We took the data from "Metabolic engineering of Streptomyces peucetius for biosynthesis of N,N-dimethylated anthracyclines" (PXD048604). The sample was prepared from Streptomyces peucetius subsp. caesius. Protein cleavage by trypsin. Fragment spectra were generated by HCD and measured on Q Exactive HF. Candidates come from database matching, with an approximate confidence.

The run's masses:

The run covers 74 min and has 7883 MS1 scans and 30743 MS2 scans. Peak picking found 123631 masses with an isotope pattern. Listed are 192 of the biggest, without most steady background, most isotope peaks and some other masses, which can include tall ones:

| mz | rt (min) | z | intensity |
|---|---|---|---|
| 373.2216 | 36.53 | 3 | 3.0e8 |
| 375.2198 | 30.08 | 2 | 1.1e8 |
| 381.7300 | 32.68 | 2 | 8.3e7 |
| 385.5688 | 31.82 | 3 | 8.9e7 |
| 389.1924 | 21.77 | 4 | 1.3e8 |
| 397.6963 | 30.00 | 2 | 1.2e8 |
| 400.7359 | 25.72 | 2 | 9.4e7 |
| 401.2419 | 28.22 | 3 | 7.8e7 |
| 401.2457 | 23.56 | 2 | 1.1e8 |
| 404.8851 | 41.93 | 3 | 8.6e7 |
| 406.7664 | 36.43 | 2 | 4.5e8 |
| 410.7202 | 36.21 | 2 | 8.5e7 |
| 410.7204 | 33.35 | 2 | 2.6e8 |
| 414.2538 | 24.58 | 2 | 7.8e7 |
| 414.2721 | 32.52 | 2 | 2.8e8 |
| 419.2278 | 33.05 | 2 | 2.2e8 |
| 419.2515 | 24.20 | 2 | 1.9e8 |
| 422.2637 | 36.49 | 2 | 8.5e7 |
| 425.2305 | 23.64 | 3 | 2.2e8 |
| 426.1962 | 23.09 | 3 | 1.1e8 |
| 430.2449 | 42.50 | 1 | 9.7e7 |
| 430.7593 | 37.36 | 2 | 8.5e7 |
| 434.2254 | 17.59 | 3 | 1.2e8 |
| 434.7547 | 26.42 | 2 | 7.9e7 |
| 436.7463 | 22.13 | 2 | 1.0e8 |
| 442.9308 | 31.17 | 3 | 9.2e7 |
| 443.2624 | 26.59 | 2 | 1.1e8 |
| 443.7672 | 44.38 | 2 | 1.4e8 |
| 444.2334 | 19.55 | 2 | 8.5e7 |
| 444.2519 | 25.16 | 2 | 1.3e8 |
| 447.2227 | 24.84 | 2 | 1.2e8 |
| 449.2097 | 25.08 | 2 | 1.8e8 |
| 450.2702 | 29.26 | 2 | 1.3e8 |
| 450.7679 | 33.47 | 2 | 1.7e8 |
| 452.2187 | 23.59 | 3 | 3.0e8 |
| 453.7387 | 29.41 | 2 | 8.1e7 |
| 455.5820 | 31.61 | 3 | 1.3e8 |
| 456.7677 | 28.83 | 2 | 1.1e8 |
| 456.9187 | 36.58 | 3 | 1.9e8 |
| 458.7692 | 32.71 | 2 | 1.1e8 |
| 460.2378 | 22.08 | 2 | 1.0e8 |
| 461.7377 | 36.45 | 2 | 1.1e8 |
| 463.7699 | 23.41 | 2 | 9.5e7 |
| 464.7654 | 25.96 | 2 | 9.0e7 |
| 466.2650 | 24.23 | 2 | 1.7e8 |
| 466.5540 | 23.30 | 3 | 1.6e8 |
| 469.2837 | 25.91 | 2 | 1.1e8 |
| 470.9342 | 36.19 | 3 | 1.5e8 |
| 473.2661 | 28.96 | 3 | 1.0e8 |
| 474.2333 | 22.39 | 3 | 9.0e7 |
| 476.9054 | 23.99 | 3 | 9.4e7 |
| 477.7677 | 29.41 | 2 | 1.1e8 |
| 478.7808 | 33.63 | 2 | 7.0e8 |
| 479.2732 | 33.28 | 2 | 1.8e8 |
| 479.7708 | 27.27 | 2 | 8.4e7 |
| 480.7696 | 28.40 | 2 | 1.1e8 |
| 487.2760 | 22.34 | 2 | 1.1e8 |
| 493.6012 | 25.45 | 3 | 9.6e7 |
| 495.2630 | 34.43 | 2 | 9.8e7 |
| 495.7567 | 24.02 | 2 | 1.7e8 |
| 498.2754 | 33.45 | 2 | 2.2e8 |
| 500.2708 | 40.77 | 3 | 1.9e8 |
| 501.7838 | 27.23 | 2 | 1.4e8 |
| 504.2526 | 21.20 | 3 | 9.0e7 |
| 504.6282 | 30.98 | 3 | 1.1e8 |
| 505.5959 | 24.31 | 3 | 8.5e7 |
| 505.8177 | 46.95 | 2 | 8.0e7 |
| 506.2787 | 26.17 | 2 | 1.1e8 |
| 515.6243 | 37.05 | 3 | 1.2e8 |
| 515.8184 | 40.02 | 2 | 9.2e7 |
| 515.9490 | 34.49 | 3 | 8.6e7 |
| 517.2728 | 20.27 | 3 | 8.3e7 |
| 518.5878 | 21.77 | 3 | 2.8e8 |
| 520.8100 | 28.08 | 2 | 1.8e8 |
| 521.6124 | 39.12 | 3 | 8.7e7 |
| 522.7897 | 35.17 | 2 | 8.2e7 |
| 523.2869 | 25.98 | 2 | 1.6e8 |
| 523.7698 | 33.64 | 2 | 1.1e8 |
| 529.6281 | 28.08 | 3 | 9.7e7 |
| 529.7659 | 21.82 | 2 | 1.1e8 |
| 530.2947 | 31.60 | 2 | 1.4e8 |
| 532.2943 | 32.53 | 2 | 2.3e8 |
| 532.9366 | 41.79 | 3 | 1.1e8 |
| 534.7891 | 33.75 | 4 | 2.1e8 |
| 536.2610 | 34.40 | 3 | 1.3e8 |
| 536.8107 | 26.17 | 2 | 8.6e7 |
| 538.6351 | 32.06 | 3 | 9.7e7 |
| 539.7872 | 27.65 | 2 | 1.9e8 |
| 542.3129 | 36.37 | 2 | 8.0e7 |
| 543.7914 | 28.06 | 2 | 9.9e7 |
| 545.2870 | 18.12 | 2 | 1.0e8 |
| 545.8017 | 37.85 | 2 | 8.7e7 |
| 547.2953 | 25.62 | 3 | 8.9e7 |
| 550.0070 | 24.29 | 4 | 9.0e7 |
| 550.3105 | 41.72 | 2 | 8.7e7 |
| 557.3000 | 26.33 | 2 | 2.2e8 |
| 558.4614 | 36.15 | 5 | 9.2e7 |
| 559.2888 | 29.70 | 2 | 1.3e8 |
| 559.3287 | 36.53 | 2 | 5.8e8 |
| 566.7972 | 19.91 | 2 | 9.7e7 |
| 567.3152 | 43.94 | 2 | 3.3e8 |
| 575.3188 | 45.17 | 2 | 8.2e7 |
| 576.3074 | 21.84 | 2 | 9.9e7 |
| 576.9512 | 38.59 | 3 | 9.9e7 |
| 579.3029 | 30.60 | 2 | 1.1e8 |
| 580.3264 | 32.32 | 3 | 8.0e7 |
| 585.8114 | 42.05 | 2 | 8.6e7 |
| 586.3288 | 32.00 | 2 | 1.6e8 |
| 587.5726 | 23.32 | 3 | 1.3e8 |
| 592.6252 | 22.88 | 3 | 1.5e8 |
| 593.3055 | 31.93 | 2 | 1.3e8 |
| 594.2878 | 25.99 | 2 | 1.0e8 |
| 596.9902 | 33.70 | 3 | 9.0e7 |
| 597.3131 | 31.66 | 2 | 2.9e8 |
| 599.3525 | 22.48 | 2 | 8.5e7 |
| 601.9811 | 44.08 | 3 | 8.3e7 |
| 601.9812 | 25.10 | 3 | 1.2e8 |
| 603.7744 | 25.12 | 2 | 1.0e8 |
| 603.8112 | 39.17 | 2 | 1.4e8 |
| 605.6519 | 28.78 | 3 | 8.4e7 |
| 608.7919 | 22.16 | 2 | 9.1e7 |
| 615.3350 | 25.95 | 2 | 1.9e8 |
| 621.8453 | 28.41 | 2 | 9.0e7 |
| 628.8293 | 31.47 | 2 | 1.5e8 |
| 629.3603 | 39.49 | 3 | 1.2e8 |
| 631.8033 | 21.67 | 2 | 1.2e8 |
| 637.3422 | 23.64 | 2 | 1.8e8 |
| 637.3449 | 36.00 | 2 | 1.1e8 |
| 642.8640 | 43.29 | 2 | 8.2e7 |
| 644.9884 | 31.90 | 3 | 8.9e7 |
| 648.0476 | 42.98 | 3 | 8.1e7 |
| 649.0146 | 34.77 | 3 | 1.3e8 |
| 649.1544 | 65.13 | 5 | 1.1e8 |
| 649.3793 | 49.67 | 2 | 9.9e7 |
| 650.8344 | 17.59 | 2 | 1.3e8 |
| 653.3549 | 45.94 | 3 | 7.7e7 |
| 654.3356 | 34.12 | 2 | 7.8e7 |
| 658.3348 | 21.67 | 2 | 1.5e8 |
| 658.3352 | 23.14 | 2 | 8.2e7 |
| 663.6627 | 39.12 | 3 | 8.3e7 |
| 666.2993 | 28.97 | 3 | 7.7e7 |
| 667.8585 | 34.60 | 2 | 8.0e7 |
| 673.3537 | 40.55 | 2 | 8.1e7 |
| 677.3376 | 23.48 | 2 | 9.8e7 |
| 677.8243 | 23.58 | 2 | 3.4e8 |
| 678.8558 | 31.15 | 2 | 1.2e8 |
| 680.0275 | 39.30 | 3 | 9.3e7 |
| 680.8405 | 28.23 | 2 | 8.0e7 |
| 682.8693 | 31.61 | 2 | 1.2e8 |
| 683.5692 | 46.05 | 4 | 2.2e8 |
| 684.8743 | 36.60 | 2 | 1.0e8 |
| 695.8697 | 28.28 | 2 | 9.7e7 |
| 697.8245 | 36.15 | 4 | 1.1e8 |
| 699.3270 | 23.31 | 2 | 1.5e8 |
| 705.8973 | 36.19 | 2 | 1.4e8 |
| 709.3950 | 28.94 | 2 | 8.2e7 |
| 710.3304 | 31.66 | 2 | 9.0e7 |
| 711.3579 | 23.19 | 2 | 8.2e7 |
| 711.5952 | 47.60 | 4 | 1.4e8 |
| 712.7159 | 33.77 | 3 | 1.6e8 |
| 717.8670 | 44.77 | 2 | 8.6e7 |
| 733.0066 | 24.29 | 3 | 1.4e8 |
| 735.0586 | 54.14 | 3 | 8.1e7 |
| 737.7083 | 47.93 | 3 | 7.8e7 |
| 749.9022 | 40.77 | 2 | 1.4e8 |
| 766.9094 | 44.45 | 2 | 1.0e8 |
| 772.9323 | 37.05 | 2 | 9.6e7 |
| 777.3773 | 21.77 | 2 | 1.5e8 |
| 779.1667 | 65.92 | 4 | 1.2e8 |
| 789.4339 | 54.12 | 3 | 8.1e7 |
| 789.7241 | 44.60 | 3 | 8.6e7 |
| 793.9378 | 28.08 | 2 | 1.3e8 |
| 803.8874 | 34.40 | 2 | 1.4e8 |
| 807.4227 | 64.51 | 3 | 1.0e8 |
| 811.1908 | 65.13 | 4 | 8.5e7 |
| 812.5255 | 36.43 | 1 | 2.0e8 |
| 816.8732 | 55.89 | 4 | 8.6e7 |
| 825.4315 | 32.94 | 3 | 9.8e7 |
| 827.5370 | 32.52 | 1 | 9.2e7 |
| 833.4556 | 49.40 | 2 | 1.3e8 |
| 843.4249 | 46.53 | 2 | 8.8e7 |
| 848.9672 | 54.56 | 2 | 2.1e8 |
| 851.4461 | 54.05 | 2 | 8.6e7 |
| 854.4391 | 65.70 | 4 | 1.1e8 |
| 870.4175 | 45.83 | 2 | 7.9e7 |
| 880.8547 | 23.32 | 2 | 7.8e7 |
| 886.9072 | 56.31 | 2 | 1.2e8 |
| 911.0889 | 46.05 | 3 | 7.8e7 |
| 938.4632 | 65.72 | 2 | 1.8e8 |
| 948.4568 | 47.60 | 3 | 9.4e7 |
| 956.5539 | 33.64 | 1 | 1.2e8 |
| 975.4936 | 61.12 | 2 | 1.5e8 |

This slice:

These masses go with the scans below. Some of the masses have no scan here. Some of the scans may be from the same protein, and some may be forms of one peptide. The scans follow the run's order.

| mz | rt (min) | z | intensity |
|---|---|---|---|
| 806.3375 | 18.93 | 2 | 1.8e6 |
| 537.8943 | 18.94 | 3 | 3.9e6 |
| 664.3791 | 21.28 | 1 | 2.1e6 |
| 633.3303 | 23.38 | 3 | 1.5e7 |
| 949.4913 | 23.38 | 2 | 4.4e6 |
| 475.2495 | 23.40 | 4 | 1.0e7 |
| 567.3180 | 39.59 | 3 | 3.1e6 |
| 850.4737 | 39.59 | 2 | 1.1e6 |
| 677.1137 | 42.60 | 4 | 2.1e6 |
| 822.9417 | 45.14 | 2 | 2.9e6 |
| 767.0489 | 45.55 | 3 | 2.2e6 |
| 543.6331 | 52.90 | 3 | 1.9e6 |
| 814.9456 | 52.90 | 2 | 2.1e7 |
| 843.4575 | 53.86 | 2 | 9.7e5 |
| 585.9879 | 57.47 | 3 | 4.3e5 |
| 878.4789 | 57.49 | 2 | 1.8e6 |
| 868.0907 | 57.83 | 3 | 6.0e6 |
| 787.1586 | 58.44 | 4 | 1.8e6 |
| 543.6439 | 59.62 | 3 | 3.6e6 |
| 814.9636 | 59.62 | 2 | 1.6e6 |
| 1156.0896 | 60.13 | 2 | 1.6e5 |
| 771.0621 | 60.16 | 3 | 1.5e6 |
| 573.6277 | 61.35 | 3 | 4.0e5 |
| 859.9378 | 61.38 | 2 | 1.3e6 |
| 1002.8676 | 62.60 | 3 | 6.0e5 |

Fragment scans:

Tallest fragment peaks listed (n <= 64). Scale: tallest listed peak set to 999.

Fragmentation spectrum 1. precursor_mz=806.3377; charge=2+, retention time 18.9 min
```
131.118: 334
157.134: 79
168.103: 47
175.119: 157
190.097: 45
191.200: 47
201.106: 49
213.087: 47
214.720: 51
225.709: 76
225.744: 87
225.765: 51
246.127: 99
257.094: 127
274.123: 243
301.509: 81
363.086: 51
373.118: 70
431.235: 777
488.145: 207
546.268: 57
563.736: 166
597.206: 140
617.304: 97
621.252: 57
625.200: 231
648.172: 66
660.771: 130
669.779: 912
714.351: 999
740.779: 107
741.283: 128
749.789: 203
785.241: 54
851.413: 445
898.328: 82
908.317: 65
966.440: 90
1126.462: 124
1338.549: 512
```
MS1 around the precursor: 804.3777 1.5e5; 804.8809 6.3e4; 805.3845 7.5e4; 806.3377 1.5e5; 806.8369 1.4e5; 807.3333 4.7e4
Best match: IC(cam)PDC(cam)DHPADGAGAR
P(correct): 99%
Annotated peaks: {"175.119": "y1", "213.087": "internal PD", "246.127": "a2", "274.123": "b2", "373.118": "internal C(cam)PD", "431.235": "y5", "488.145": "internal PDC(cam)D", "546.268": "y6", "563.736": "y11++", "617.304": "y7", "621.252": "y12++", "625.200": "internal PDC(cam)DH", "660.771": "y13-H2O++", "669.779": "y13++", "714.351": "y8", "740.779": "y14-H2O++", "741.283": "y14-NH3++", "749.789": "y14++", "851.413": "y9", "898.328": "b7", "966.440": "y10", "1126.462": "y11", "1338.549": "y13"}

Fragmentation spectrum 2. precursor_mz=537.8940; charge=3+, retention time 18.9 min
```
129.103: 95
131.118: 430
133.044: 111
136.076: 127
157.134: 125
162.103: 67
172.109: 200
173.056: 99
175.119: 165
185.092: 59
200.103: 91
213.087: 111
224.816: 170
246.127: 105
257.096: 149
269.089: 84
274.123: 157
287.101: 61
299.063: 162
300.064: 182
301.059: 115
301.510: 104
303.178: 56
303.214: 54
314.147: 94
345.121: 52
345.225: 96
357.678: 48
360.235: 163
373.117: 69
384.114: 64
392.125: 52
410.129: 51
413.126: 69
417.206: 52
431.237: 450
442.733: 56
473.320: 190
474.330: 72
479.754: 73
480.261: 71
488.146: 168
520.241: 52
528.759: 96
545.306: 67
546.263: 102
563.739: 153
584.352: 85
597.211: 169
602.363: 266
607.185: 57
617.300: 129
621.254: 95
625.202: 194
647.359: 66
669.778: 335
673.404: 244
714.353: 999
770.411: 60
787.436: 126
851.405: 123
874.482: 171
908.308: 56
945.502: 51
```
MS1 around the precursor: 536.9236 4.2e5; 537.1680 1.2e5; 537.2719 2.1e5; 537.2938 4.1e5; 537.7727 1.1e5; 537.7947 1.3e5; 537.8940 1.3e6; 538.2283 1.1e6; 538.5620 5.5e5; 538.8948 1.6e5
Same neutral mass as scan 1, in a different charge state and at about the same time. Recurring here: scan 1's y5, y6, y7, y8, y9, y11++, y12++ and y13++.
Best match: IC(cam)PDC(cam)DHPADGAGAR
P(correct): 99%
Annotated peaks: {"133.044": "imm. C(cam)", "175.119": "y1", "200.103": "internal AGA", "246.127": "a2", "274.123": "b2", "303.178": "y3", "357.678": "y8++", "373.117": "internal C(cam)PD", "413.126": "internal C(cam)DH", "417.206": "y9-H2O++", "431.237": "y5", "488.146": "internal PDC(cam)D", "546.263": "y6", "563.739": "y11++", "617.300": "y7", "621.254": "y12++", "625.202": "internal PDC(cam)DH", "669.778": "y13++", "714.353": "y8", "851.405": "y9"}

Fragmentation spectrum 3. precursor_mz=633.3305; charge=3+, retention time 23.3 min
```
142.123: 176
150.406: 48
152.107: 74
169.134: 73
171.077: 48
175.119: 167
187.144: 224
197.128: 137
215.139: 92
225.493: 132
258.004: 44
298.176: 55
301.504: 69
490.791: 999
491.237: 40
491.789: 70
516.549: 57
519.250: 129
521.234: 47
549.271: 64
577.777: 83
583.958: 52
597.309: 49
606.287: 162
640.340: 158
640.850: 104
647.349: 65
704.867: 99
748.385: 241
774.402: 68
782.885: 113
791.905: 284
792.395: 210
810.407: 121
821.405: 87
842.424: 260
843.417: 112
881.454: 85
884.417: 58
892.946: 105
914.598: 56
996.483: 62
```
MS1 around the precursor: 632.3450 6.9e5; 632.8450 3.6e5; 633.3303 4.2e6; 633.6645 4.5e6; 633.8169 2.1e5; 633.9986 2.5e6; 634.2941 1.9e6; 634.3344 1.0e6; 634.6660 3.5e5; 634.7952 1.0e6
Best match: LTTSSESPDHRNVVTVR
P(correct): 99%
Source protein: D-3-phosphoglycerate dehydrogenase (serA, A0ABY6IC59)
Annotated peaks: {"175.119": "y1", "187.144": "a2", "197.128": "b2-H2O", "215.139": "b2", "298.176": "b3-H2O", "490.791": "y8++", "606.287": "b11++", "640.340": "y11++", "704.867": "y12++", "748.385": "y13++", "791.905": "y14++", "842.424": "y15++", "892.946": "y16++"}

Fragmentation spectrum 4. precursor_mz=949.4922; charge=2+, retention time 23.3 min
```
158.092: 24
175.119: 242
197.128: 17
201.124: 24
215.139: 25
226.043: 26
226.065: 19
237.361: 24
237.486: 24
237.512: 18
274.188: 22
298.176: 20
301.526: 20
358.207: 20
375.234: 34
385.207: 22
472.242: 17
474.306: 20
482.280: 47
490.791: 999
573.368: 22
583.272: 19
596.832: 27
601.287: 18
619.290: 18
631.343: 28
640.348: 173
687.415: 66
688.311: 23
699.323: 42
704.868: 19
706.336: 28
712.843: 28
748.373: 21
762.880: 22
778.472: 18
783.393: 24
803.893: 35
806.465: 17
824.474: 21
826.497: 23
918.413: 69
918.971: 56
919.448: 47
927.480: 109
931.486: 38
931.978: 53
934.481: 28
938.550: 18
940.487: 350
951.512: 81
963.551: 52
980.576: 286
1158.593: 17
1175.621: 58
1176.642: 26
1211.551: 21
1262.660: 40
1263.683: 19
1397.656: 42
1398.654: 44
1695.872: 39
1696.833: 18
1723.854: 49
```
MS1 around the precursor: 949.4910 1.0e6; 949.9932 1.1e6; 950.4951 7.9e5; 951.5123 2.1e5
The same neutral mass as scan 3, in a different charge state and at about the same time. Shared peaks include that scan's b2, y1, y8++, y11++ and y12++.
Best match: LTTSSESPDHRNVVTVR
P(correct): 99%
Source protein: D-3-phosphoglycerate dehydrogenase (serA, A0ABY6IC59)
Annotated peaks: {"158.092": "y1-NH3", "175.119": "y1", "197.128": "b2-H2O", "201.124": "internal VT", "215.139": "b2", "274.188": "y2", "298.176": "b3-H2O", "358.207": "y3-NH3", "375.234": "y3", "385.207": "b4-H2O", "472.242": "b5-H2O", "474.306": "y4", "482.280": "y8-NH3++", "490.791": "y8++", "573.368": "y5", "596.832": "y10++", "601.287": "b6-H2O", "619.290": "b6", "631.343": "y11-H2O++", "640.348": "y11++", "687.415": "y6", "688.311": "b7-H2O", "704.868": "y12++", "706.336": "b7", "712.843": "b13++", "783.393": "y14-NH3++", "803.893": "b15-H2O++", "826.497": "y7-NH3", "918.413": "b9", "940.487": "precursor-H2O++", "963.551": "y8-NH3", "980.576": "y8", "1175.621": "y10-NH3", "1211.551": "b11", "1262.660": "y11-NH3", "1695.872": "a16", "1723.854": "b16"}

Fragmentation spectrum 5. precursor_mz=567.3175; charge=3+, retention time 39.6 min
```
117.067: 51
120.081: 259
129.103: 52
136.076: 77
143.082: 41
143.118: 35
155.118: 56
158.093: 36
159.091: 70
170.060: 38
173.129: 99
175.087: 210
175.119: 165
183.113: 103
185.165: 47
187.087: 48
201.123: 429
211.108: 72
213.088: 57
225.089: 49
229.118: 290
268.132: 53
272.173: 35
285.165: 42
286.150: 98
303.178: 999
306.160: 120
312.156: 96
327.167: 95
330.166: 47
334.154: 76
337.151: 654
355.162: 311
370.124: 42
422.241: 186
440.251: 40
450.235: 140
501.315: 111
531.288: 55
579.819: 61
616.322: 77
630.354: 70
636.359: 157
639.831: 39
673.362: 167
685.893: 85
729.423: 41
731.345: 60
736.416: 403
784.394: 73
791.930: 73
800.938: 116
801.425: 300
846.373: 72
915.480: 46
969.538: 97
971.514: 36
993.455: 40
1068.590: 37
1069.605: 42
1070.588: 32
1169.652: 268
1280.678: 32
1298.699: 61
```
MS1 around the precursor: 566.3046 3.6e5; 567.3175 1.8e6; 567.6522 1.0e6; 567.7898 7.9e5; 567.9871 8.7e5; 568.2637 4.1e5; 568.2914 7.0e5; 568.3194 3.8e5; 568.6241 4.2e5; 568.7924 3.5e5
Best match: VETVLSRGEVVIDQR
P(correct): 99%
Annotated peaks: {"158.093": "y1-NH3", "175.119": "y1", "201.123": "a2", "211.108": "b2-H2O", "229.118": "b2", "285.165": "y2-H2O", "286.150": "y2-NH3", "303.178": "y2", "312.156": "b3-H2O", "330.166": "b3", "531.288": "y4", "579.819": "y10++", "630.354": "y5", "636.359": "y11++", "685.893": "y12++", "729.423": "y6", "736.416": "y13++", "791.930": "y14-H2O++", "800.938": "y14++", "915.480": "y8", "971.514": "b9", "1070.588": "b10", "1169.652": "b11"}

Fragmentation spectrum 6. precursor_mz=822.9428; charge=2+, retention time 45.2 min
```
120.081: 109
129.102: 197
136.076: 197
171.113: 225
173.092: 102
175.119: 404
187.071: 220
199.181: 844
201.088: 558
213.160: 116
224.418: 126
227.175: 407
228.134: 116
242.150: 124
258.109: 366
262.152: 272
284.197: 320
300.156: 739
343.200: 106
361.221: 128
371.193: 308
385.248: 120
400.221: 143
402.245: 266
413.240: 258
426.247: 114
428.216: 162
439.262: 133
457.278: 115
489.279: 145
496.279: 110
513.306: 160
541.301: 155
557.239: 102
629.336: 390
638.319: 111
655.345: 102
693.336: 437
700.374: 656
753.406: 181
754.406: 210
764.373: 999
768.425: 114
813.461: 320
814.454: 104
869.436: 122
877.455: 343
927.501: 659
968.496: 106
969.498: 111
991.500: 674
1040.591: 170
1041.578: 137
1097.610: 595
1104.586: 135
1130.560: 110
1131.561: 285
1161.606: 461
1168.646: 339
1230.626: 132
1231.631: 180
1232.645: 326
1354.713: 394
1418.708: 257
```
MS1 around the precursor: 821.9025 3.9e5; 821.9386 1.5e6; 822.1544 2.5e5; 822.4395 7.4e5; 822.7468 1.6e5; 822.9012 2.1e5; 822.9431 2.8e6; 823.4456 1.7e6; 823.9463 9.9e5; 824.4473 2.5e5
Best match: ILGEAGLNIAGM(ox)QVSR
P(correct): 99%
Source protein: D-3-phosphoglycerate dehydrogenase (serA, A0ABY6IC59)
Annotated peaks: {"175.119": "y1", "199.181": "a2", "227.175": "b2", "242.150": "internal AGL", "258.109": "internal GEA", "262.152": "y2", "284.197": "b3", "361.221": "y3", "371.193": "internal LGEA", "385.248": "a4", "413.240": "b4", "489.279": "y4", "513.306": "a6", "541.301": "b6", "629.336": "y6-CH4SO", "693.336": "y6", "700.374": "y7-CH4SO", "764.373": "y7", "768.425": "b8", "813.461": "y8-CH4SO", "877.455": "y8", "927.501": "y9-CH4SO", "991.500": "y9", "1040.591": "y10-CH4SO", "1097.610": "y11-CH4SO", "1104.586": "y10", "1161.606": "y11", "1168.646": "y12-CH4SO", "1232.645": "y12", "1354.713": "y14-CH4SO", "1418.708": "y14"}
Likely co-fragmented peptide: AEVLVYVDHVDGAVR [z=2] - b2 201.088, b3 300.156, y4 402.245, y7 753.406, y10 1130.560

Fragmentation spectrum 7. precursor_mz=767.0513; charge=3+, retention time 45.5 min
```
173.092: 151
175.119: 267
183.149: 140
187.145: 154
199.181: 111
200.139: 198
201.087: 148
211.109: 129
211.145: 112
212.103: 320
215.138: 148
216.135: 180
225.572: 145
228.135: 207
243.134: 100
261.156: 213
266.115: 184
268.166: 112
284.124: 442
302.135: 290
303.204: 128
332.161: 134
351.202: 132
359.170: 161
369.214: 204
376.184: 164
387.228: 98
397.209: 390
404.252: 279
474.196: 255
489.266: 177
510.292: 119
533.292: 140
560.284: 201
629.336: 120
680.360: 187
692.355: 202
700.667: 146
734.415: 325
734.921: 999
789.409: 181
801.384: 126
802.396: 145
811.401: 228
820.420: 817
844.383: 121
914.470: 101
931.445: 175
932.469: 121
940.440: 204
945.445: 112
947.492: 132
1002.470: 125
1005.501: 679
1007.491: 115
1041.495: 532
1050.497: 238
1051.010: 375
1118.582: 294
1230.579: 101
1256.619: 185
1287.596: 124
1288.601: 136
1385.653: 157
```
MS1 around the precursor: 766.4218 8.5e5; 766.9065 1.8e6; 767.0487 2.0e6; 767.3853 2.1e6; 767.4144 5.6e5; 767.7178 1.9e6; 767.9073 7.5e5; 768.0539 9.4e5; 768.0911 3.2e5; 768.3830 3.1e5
Best match: KAPNFDQLESKTEMFETGVK
P(correct): 99%
Annotated peaks: {"200.139": "b2", "303.204": "y3", "359.170": "internal PNF", "387.228": "y4-NH3", "404.252": "y4", "474.196": "internal PNFD", "533.292": "y5", "680.360": "y6", "700.667": "y18+++", "801.384": "b7", "811.401": "y7", "914.470": "b8", "940.440": "y8", "1041.495": "y9", "1050.497": "y18++", "1256.619": "y11", "1385.653": "y12"}

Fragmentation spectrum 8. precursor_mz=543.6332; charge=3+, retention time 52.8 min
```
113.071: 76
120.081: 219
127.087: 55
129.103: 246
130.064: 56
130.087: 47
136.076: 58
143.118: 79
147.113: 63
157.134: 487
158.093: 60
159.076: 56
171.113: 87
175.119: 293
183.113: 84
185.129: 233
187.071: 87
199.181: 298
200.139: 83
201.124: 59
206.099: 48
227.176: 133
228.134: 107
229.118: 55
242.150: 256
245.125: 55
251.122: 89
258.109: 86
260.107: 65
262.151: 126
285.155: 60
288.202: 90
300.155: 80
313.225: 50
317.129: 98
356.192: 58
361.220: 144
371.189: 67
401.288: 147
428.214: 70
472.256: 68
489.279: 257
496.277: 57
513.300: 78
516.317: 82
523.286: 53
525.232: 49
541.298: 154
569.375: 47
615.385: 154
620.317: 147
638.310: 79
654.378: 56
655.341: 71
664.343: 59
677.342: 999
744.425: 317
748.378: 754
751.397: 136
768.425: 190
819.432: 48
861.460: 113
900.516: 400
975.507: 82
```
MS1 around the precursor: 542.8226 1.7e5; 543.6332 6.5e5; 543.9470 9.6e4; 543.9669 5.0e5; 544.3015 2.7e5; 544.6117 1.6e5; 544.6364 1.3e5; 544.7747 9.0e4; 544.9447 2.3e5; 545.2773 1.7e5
Relative to scan 6, the neutral mass is about 15.99 Da lighter. Recurring here: that scan's b2, b6, b8, y1, y2, y3 and y4. Moved by the same mass: that scan's y6 to 677.342, y7 to 748.378, y8 to 861.460, y9 to 975.507.
Best match: ILGEAGLNIAGMQVSR
P(correct): 99%
Source protein: D-3-phosphoglycerate dehydrogenase (serA, A0ABY6IC59)
Annotated peaks: {"143.118": "internal LG-CO", "158.093": "y1-NH3", "159.076": "internal GE-CO", "171.113": "internal LG", "175.119": "y1", "187.071": "internal GE", "199.181": "a2", "200.139": "internal LN-CO", "227.176": "b2", "228.134": "internal LN", "245.125": "y2-NH3", "258.109": "internal GEA", "260.107": "internal MQ", "262.151": "y2", "285.155": "internal GLN", "300.155": "internal LGE", "317.129": "internal GMQ", "356.192": "internal AGLN", "361.220": "y3", "472.256": "y4-NH3", "489.279": "y4", "513.300": "a6", "523.286": "b6-H2O", "541.298": "b6", "620.317": "y5", "654.378": "b7", "664.343": "y13-H2O++", "677.342": "y6", "748.378": "y7", "751.397": "b8-NH3", "768.425": "b8", "861.460": "y8", "975.507": "y9"}
Likely co-fragmented peptide: ALGVEVDLLR [z=2] - b2 185.129, b3 242.150, y2 288.202, y3 401.288, y4 516.317, y5 615.385, y6 744.425, y8 900.516

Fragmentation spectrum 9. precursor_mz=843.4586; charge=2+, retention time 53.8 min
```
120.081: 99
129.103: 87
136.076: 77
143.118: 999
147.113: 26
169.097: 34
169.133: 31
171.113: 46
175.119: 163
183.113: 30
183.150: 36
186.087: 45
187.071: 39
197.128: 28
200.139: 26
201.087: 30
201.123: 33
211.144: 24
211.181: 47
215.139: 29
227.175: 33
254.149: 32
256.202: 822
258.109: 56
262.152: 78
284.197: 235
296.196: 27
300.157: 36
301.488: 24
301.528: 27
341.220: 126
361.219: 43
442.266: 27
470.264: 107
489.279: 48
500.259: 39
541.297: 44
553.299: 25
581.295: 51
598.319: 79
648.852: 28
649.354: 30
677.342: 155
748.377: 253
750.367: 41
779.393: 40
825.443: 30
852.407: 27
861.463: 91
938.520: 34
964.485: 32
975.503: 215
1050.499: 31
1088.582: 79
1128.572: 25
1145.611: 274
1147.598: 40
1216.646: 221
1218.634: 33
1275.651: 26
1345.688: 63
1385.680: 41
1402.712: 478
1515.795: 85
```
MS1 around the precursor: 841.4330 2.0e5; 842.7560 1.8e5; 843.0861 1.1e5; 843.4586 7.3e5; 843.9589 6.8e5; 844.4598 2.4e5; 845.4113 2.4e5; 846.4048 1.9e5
Against scan 8, the neutral mass is about 57.02 Da heavier. The peaks in common include that scan's y1, y2, y3, y4, y6, y7, y8 and y9. Moved by the same mass: that scan's b2 to 284.197, b6 to 598.319, b8 to 825.443.
Best match: (cam)-ILGEAGLNIAGMQVSR
P(correct): 80%
Source protein: D-3-phosphoglycerate dehydrogenase (serA, A0ABY6IC59), if the peptide is right
Annotated peaks: {"143.118": "a1", "171.113": "b1", "175.119": "y1", "187.071": "internal GE", "201.087": "internal EA", "256.202": "a2", "258.109": "internal GEA", "262.152": "y2", "284.197": "b2", "300.157": "internal LGE", "341.220": "b3", "361.219": "y3", "442.266": "a4", "470.264": "b4", "489.279": "y4", "541.297": "b5", "598.319": "b6", "677.342": "y6", "748.377": "y7", "825.443": "b8", "861.463": "y8", "938.520": "b9", "975.503": "y9", "1088.582": "y10", "1128.572": "y11-NH3", "1145.611": "y11", "1216.646": "y12", "1345.688": "y13", "1385.680": "y14-NH3", "1402.712": "y14", "1515.795": "y15"}

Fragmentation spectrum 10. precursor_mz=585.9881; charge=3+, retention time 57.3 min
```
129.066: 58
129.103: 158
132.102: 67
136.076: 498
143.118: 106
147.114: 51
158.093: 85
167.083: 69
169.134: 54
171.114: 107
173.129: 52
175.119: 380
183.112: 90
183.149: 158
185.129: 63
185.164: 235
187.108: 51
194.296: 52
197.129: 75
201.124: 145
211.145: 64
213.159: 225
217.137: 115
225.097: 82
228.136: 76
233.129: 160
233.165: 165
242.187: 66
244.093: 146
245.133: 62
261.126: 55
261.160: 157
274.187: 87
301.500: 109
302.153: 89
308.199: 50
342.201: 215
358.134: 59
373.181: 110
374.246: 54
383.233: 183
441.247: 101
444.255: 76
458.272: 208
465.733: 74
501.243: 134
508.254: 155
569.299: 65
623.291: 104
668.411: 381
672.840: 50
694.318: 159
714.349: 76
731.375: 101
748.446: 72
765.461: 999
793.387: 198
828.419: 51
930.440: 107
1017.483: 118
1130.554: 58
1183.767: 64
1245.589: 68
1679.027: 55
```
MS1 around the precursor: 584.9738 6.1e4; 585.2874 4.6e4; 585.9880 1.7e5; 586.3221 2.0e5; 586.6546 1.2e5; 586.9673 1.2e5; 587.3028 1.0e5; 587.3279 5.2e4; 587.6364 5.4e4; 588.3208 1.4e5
Best match: LFLNENPYPPLPSVR
P(correct): 99%
Annotated peaks: {"136.076": "imm. Y", "158.093": "y1-NH3", "175.119": "y1", "183.149": "internal PL-CO", "187.108": "internal SV", "211.145": "internal PL", "228.136": "internal LN", "233.129": "internal PY-CO", "233.165": "a2", "244.093": "internal NE", "261.126": "internal PY", "261.160": "b2", "274.187": "y2", "308.199": "internal PPL", "358.134": "internal NEN", "374.246": "b3", "383.233": "y7++", "441.247": "y4-NH3", "458.272": "y4", "668.411": "y6", "714.349": "b6-NH3", "731.375": "b6", "748.446": "y7-NH3", "765.461": "y7", "828.419": "b7"}

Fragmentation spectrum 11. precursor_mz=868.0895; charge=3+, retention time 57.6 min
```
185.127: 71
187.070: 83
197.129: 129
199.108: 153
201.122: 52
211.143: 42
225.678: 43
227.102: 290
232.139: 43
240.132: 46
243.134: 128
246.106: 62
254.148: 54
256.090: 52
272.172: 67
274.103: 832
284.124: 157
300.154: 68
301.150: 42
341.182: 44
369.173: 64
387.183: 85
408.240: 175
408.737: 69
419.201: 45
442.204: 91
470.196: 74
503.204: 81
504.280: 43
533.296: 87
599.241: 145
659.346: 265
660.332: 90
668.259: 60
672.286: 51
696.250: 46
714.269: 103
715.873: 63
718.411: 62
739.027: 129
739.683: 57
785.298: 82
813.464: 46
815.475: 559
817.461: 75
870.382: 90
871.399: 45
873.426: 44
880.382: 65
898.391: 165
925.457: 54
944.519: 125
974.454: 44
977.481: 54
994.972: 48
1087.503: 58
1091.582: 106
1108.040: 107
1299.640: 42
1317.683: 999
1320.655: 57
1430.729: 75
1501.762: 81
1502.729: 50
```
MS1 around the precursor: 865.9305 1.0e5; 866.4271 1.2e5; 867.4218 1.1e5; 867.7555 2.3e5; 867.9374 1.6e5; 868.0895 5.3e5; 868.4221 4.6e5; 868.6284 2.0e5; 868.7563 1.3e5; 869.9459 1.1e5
Best match: SGELPEGWEDALPEFEPGKSVATR with an M+1 precursor
P(correct): 90%
Annotated peaks: {"185.127": "internal AL", "187.070": "internal GE", "199.108": "internal PE-CO", "211.143": "internal LP", "227.102": "internal PE", "243.134": "internal EL", "246.106": "a3", "256.090": "b3-H2O", "274.103": "b3", "284.124": "internal PEG", "300.154": "internal GEL", "369.173": "b4-H2O", "387.183": "b4", "408.240": "y8++", "533.296": "y5", "659.346": "y12++", "714.269": "internal PEGWED", "715.873": "y13++", "718.411": "y7", "815.475": "y8", "873.426": "y16++", "944.519": "y9", "994.972": "y18++", "1091.582": "y10", "1108.040": "y20++", "1317.683": "y12"}

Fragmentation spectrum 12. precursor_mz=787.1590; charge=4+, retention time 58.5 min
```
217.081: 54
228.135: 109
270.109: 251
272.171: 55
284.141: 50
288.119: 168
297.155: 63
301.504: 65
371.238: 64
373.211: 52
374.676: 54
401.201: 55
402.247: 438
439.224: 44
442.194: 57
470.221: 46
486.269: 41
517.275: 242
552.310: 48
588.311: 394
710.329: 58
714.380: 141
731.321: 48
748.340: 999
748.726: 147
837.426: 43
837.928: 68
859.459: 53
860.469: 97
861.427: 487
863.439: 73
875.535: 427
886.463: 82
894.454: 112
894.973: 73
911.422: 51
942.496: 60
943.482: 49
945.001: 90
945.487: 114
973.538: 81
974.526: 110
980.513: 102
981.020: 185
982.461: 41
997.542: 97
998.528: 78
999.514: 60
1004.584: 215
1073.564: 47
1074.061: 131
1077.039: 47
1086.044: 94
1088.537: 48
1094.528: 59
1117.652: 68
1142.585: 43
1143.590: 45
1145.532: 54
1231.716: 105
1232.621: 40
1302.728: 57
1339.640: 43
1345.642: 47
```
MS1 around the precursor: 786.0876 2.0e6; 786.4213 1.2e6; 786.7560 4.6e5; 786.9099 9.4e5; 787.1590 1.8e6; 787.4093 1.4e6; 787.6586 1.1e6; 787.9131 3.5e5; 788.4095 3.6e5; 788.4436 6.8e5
Best match: ASEISLVQLHGDKLYVESSNLLC(cam)ADGGLR with an M+1 precursor
P(correct): 90%
Annotated peaks: {"217.081": "internal SE", "228.135": "internal VQ", "270.109": "b3-H2O", "288.119": "b3", "373.211": "a4", "374.676": "y7++", "401.201": "b4", "402.247": "y4", "470.221": "b5-H2O", "517.275": "y5", "588.311": "y6", "731.321": "y7-NH3", "748.340": "y7", "861.427": "y8", "886.463": "y24+++", "974.526": "y9", "1077.039": "b20-H2O++", "1086.044": "b20++", "1088.537": "y10", "1142.585": "b21++", "1232.621": "b12-H2O"}

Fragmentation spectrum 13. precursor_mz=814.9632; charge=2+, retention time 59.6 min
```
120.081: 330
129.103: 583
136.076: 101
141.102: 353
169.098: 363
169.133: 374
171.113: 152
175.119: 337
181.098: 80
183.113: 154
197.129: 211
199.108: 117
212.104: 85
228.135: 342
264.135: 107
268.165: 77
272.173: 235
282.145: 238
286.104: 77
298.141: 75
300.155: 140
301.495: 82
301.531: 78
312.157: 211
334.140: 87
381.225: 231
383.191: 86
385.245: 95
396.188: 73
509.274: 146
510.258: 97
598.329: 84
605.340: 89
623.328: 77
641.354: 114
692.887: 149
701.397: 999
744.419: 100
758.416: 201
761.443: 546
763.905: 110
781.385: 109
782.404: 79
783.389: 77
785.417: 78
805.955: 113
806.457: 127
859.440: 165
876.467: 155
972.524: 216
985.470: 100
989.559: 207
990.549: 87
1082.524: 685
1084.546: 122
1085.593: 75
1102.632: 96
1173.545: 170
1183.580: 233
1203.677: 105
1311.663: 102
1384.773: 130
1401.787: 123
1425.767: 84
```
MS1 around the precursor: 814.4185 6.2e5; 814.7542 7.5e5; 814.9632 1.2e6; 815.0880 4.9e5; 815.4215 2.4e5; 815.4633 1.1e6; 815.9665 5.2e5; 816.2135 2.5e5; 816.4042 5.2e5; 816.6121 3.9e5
Best match: INPTTIIDFVSRPR
P(correct): 99%
Annotated peaks: {"120.081": "imm. F", "171.113": "internal PT-CO", "175.119": "y1", "181.098": "internal PT-H2O", "199.108": "internal PT", "212.104": "internal NP", "228.135": "b2", "272.173": "y2", "282.145": "internal PTT-H2O", "300.155": "internal PTT", "509.274": "b5-H2O", "510.258": "b5-NH3", "641.354": "internal PTTIID", "692.887": "y12-NH3++", "701.397": "y12++", "744.419": "y6-NH3", "758.416": "y13++", "761.443": "y6", "805.955": "precursor-H2O++", "806.457": "precursor-NH3++", "859.440": "y7-NH3", "876.467": "y7", "972.524": "y8-NH3", "989.559": "y8", "1102.632": "y9", "1203.677": "y10", "1384.773": "y12-NH3", "1401.787": "y12"}

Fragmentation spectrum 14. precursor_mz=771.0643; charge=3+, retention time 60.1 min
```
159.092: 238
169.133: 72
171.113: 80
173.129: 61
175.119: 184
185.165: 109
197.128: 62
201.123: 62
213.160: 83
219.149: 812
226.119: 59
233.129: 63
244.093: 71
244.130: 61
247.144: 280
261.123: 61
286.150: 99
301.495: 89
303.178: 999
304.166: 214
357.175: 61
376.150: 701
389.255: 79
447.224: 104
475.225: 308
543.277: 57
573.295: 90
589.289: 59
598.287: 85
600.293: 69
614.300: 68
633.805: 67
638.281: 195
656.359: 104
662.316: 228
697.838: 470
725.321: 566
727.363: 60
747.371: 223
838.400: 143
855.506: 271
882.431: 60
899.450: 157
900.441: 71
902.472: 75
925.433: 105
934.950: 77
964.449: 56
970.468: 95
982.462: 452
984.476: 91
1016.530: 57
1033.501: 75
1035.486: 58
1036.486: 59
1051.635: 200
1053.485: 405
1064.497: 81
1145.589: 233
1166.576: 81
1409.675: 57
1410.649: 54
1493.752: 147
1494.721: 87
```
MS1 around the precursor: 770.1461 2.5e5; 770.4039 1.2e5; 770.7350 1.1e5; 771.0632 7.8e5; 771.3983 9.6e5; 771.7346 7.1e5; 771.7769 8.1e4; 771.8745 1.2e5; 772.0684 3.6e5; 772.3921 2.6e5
Best match: FVGLEDKLNEIAGSLSYGDQR
P(correct): 90%
Annotated peaks: {"171.113": "internal GL", "173.129": "internal SL-CO", "175.119": "y1", "201.123": "internal SL", "219.149": "a2", "244.093": "internal NE", "244.130": "internal DK", "247.144": "b2", "286.150": "b3-H2O", "303.178": "y2", "304.166": "b3", "357.175": "internal LNE", "475.225": "y4", "573.295": "b10++", "638.281": "y5", "656.359": "b12-H2O++", "725.321": "y6", "838.400": "y7", "925.433": "y8", "964.449": "y9-H2O", "982.462": "y9", "1016.530": "b9", "1035.486": "y10-H2O", "1036.486": "y10-NH3", "1053.485": "y10", "1145.589": "b10", "1166.576": "y11", "1409.675": "y13"}

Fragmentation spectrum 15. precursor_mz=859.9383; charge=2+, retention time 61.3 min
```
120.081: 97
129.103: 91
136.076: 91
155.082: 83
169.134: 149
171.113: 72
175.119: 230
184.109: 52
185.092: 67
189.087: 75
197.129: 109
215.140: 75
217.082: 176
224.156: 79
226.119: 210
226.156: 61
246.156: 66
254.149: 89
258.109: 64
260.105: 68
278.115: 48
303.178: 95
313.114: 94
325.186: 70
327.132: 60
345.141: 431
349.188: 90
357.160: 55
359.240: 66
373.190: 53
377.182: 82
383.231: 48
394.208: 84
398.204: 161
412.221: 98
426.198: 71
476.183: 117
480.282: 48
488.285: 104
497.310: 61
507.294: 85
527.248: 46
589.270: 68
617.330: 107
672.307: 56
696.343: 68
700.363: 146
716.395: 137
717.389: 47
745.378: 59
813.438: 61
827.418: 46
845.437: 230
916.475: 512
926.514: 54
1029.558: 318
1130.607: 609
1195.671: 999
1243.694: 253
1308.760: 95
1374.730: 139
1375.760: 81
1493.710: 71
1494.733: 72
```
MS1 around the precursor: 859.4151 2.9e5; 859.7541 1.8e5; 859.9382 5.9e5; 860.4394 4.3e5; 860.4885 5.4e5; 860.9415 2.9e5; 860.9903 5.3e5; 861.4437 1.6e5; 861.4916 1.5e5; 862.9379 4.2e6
Best match: SEQMLTLAEVEEIAR
P(correct): 99%
Annotated peaks: {"175.119": "y1", "189.087": "a2", "197.129": "internal LT-H2O", "215.140": "internal LT", "217.082": "b2", "246.156": "y2", "258.109": "internal EQ", "260.105": "internal QM", "327.132": "b3-H2O", "345.141": "b3", "359.240": "y3", "373.190": "internal QML", "476.183": "b4", "488.285": "y4", "589.270": "b5", "617.330": "y5", "672.307": "b6-H2O", "716.395": "y6", "845.437": "y7", "916.475": "y8", "1029.558": "y9", "1130.607": "y10", "1243.694": "y11", "1374.730": "y12"}

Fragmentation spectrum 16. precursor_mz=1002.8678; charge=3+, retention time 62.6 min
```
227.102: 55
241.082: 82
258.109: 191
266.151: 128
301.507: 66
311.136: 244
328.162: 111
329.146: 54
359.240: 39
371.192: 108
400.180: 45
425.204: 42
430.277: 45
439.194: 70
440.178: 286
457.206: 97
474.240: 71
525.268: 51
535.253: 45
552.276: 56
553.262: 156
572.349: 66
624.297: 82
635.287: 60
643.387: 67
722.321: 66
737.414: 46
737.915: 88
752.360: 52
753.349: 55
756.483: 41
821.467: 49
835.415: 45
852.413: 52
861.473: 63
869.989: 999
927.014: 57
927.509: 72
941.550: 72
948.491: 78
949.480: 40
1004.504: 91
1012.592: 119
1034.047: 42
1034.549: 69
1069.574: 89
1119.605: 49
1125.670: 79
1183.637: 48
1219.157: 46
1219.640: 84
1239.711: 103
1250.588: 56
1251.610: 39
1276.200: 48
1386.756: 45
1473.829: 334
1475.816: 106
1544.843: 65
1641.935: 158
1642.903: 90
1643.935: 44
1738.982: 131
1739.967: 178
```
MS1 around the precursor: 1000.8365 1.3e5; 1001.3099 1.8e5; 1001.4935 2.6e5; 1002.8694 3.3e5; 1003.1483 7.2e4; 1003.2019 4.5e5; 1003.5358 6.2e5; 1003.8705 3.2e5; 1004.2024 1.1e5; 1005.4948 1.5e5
Best match: QAQELAEVADVNPPAPHNIANALAAAALAR
P(correct): 99%
Annotated peaks: {"258.109": "internal QE", "266.151": "internal PPA", "311.136": "b3-NH3", "328.162": "b3", "329.146": "internal AQE", "359.240": "y3", "371.192": "internal QEL", "400.180": "internal ADVN", "430.277": "y4", "439.194": "b4-H2O", "440.178": "b4-NH3", "457.206": "b4", "552.276": "b5-H2O", "553.262": "b5-NH3", "572.349": "y6", "624.297": "b6-NH3", "643.387": "y7", "737.414": "y15++", "752.360": "b7-H2O", "753.349": "b7-NH3", "756.483": "y8", "821.467": "y17++", "852.413": "b8-NH3", "861.473": "y18-NH3++", "869.989": "y18++", "927.014": "y19++", "927.509": "y19++ M+1", "941.550": "y10", "1012.592": "y11", "1034.047": "y21++", "1034.549": "y21++ M+1", "1069.574": "y22++", "1125.670": "y12", "1183.637": "y24++", "1219.157": "y25++", "1239.711": "y13", "1250.588": "b12-H2O", "1251.610": "b12-NH3", "1473.829": "y15", "1544.843": "y16", "1641.935": "y17", "1738.982": "y18"}

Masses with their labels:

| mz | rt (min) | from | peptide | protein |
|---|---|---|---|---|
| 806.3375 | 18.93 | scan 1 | IC(cam)PDC(cam)DHPADGAGAR | - |
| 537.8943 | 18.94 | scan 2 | IC(cam)PDC(cam)DHPADGAGAR | - |
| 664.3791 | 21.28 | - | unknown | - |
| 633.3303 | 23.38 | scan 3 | LTTSSESPDHRNVVTVR | serA |
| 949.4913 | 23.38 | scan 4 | LTTSSESPDHRNVVTVR | serA |
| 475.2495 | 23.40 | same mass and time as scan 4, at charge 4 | LTTSSESPDHRNVVTVR | serA |
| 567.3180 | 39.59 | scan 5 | VETVLSRGEVVIDQR | - |
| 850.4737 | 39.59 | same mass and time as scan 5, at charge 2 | VETVLSRGEVVIDQR | - |
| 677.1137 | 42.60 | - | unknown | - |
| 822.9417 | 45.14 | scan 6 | ILGEAGLNIAGM(ox)QVSR | serA |
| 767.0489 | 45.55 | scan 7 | KAPNFDQLESKTEMFETGVK | - |
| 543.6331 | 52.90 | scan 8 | ILGEAGLNIAGMQVSR | serA |
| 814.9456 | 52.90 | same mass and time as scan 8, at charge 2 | ILGEAGLNIAGMQVSR | serA |
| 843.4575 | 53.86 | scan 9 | (cam)-ILGEAGLNIAGMQVSR (uncertain) | serA, if the peptide is right |
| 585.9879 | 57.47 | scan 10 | LFLNENPYPPLPSVR | - |
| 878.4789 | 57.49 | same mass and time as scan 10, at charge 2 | LFLNENPYPPLPSVR | - |
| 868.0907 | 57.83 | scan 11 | SGELPEGWEDALPEFEPGKSVATR with an M+1 precursor | - |
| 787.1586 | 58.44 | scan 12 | ASEISLVQLHGDKLYVESSNLLC(cam)ADGGLR with an M+1 precursor | - |
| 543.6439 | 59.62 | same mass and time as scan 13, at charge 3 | INPTTIIDFVSRPR | - |
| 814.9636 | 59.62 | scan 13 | INPTTIIDFVSRPR | - |
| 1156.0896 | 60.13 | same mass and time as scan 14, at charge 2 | FVGLEDKLNEIAGSLSYGDQR | - |
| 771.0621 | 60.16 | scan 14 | FVGLEDKLNEIAGSLSYGDQR | - |
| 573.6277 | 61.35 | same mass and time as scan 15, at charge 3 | SEQMLTLAEVEEIAR | - |
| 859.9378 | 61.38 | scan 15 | SEQMLTLAEVEEIAR | - |
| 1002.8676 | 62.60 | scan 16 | QAQELAEVADVNPPAPHNIANALAAAALAR | - |

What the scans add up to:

- Scans 3, 4, 6 and 8: 2 peptides of D-3-phosphoglycerate dehydrogenase (serA, A0ABY6IC59). These scans cover residues 400-416 and 474-489 of its 530 residues. Scan 9 may belong here too.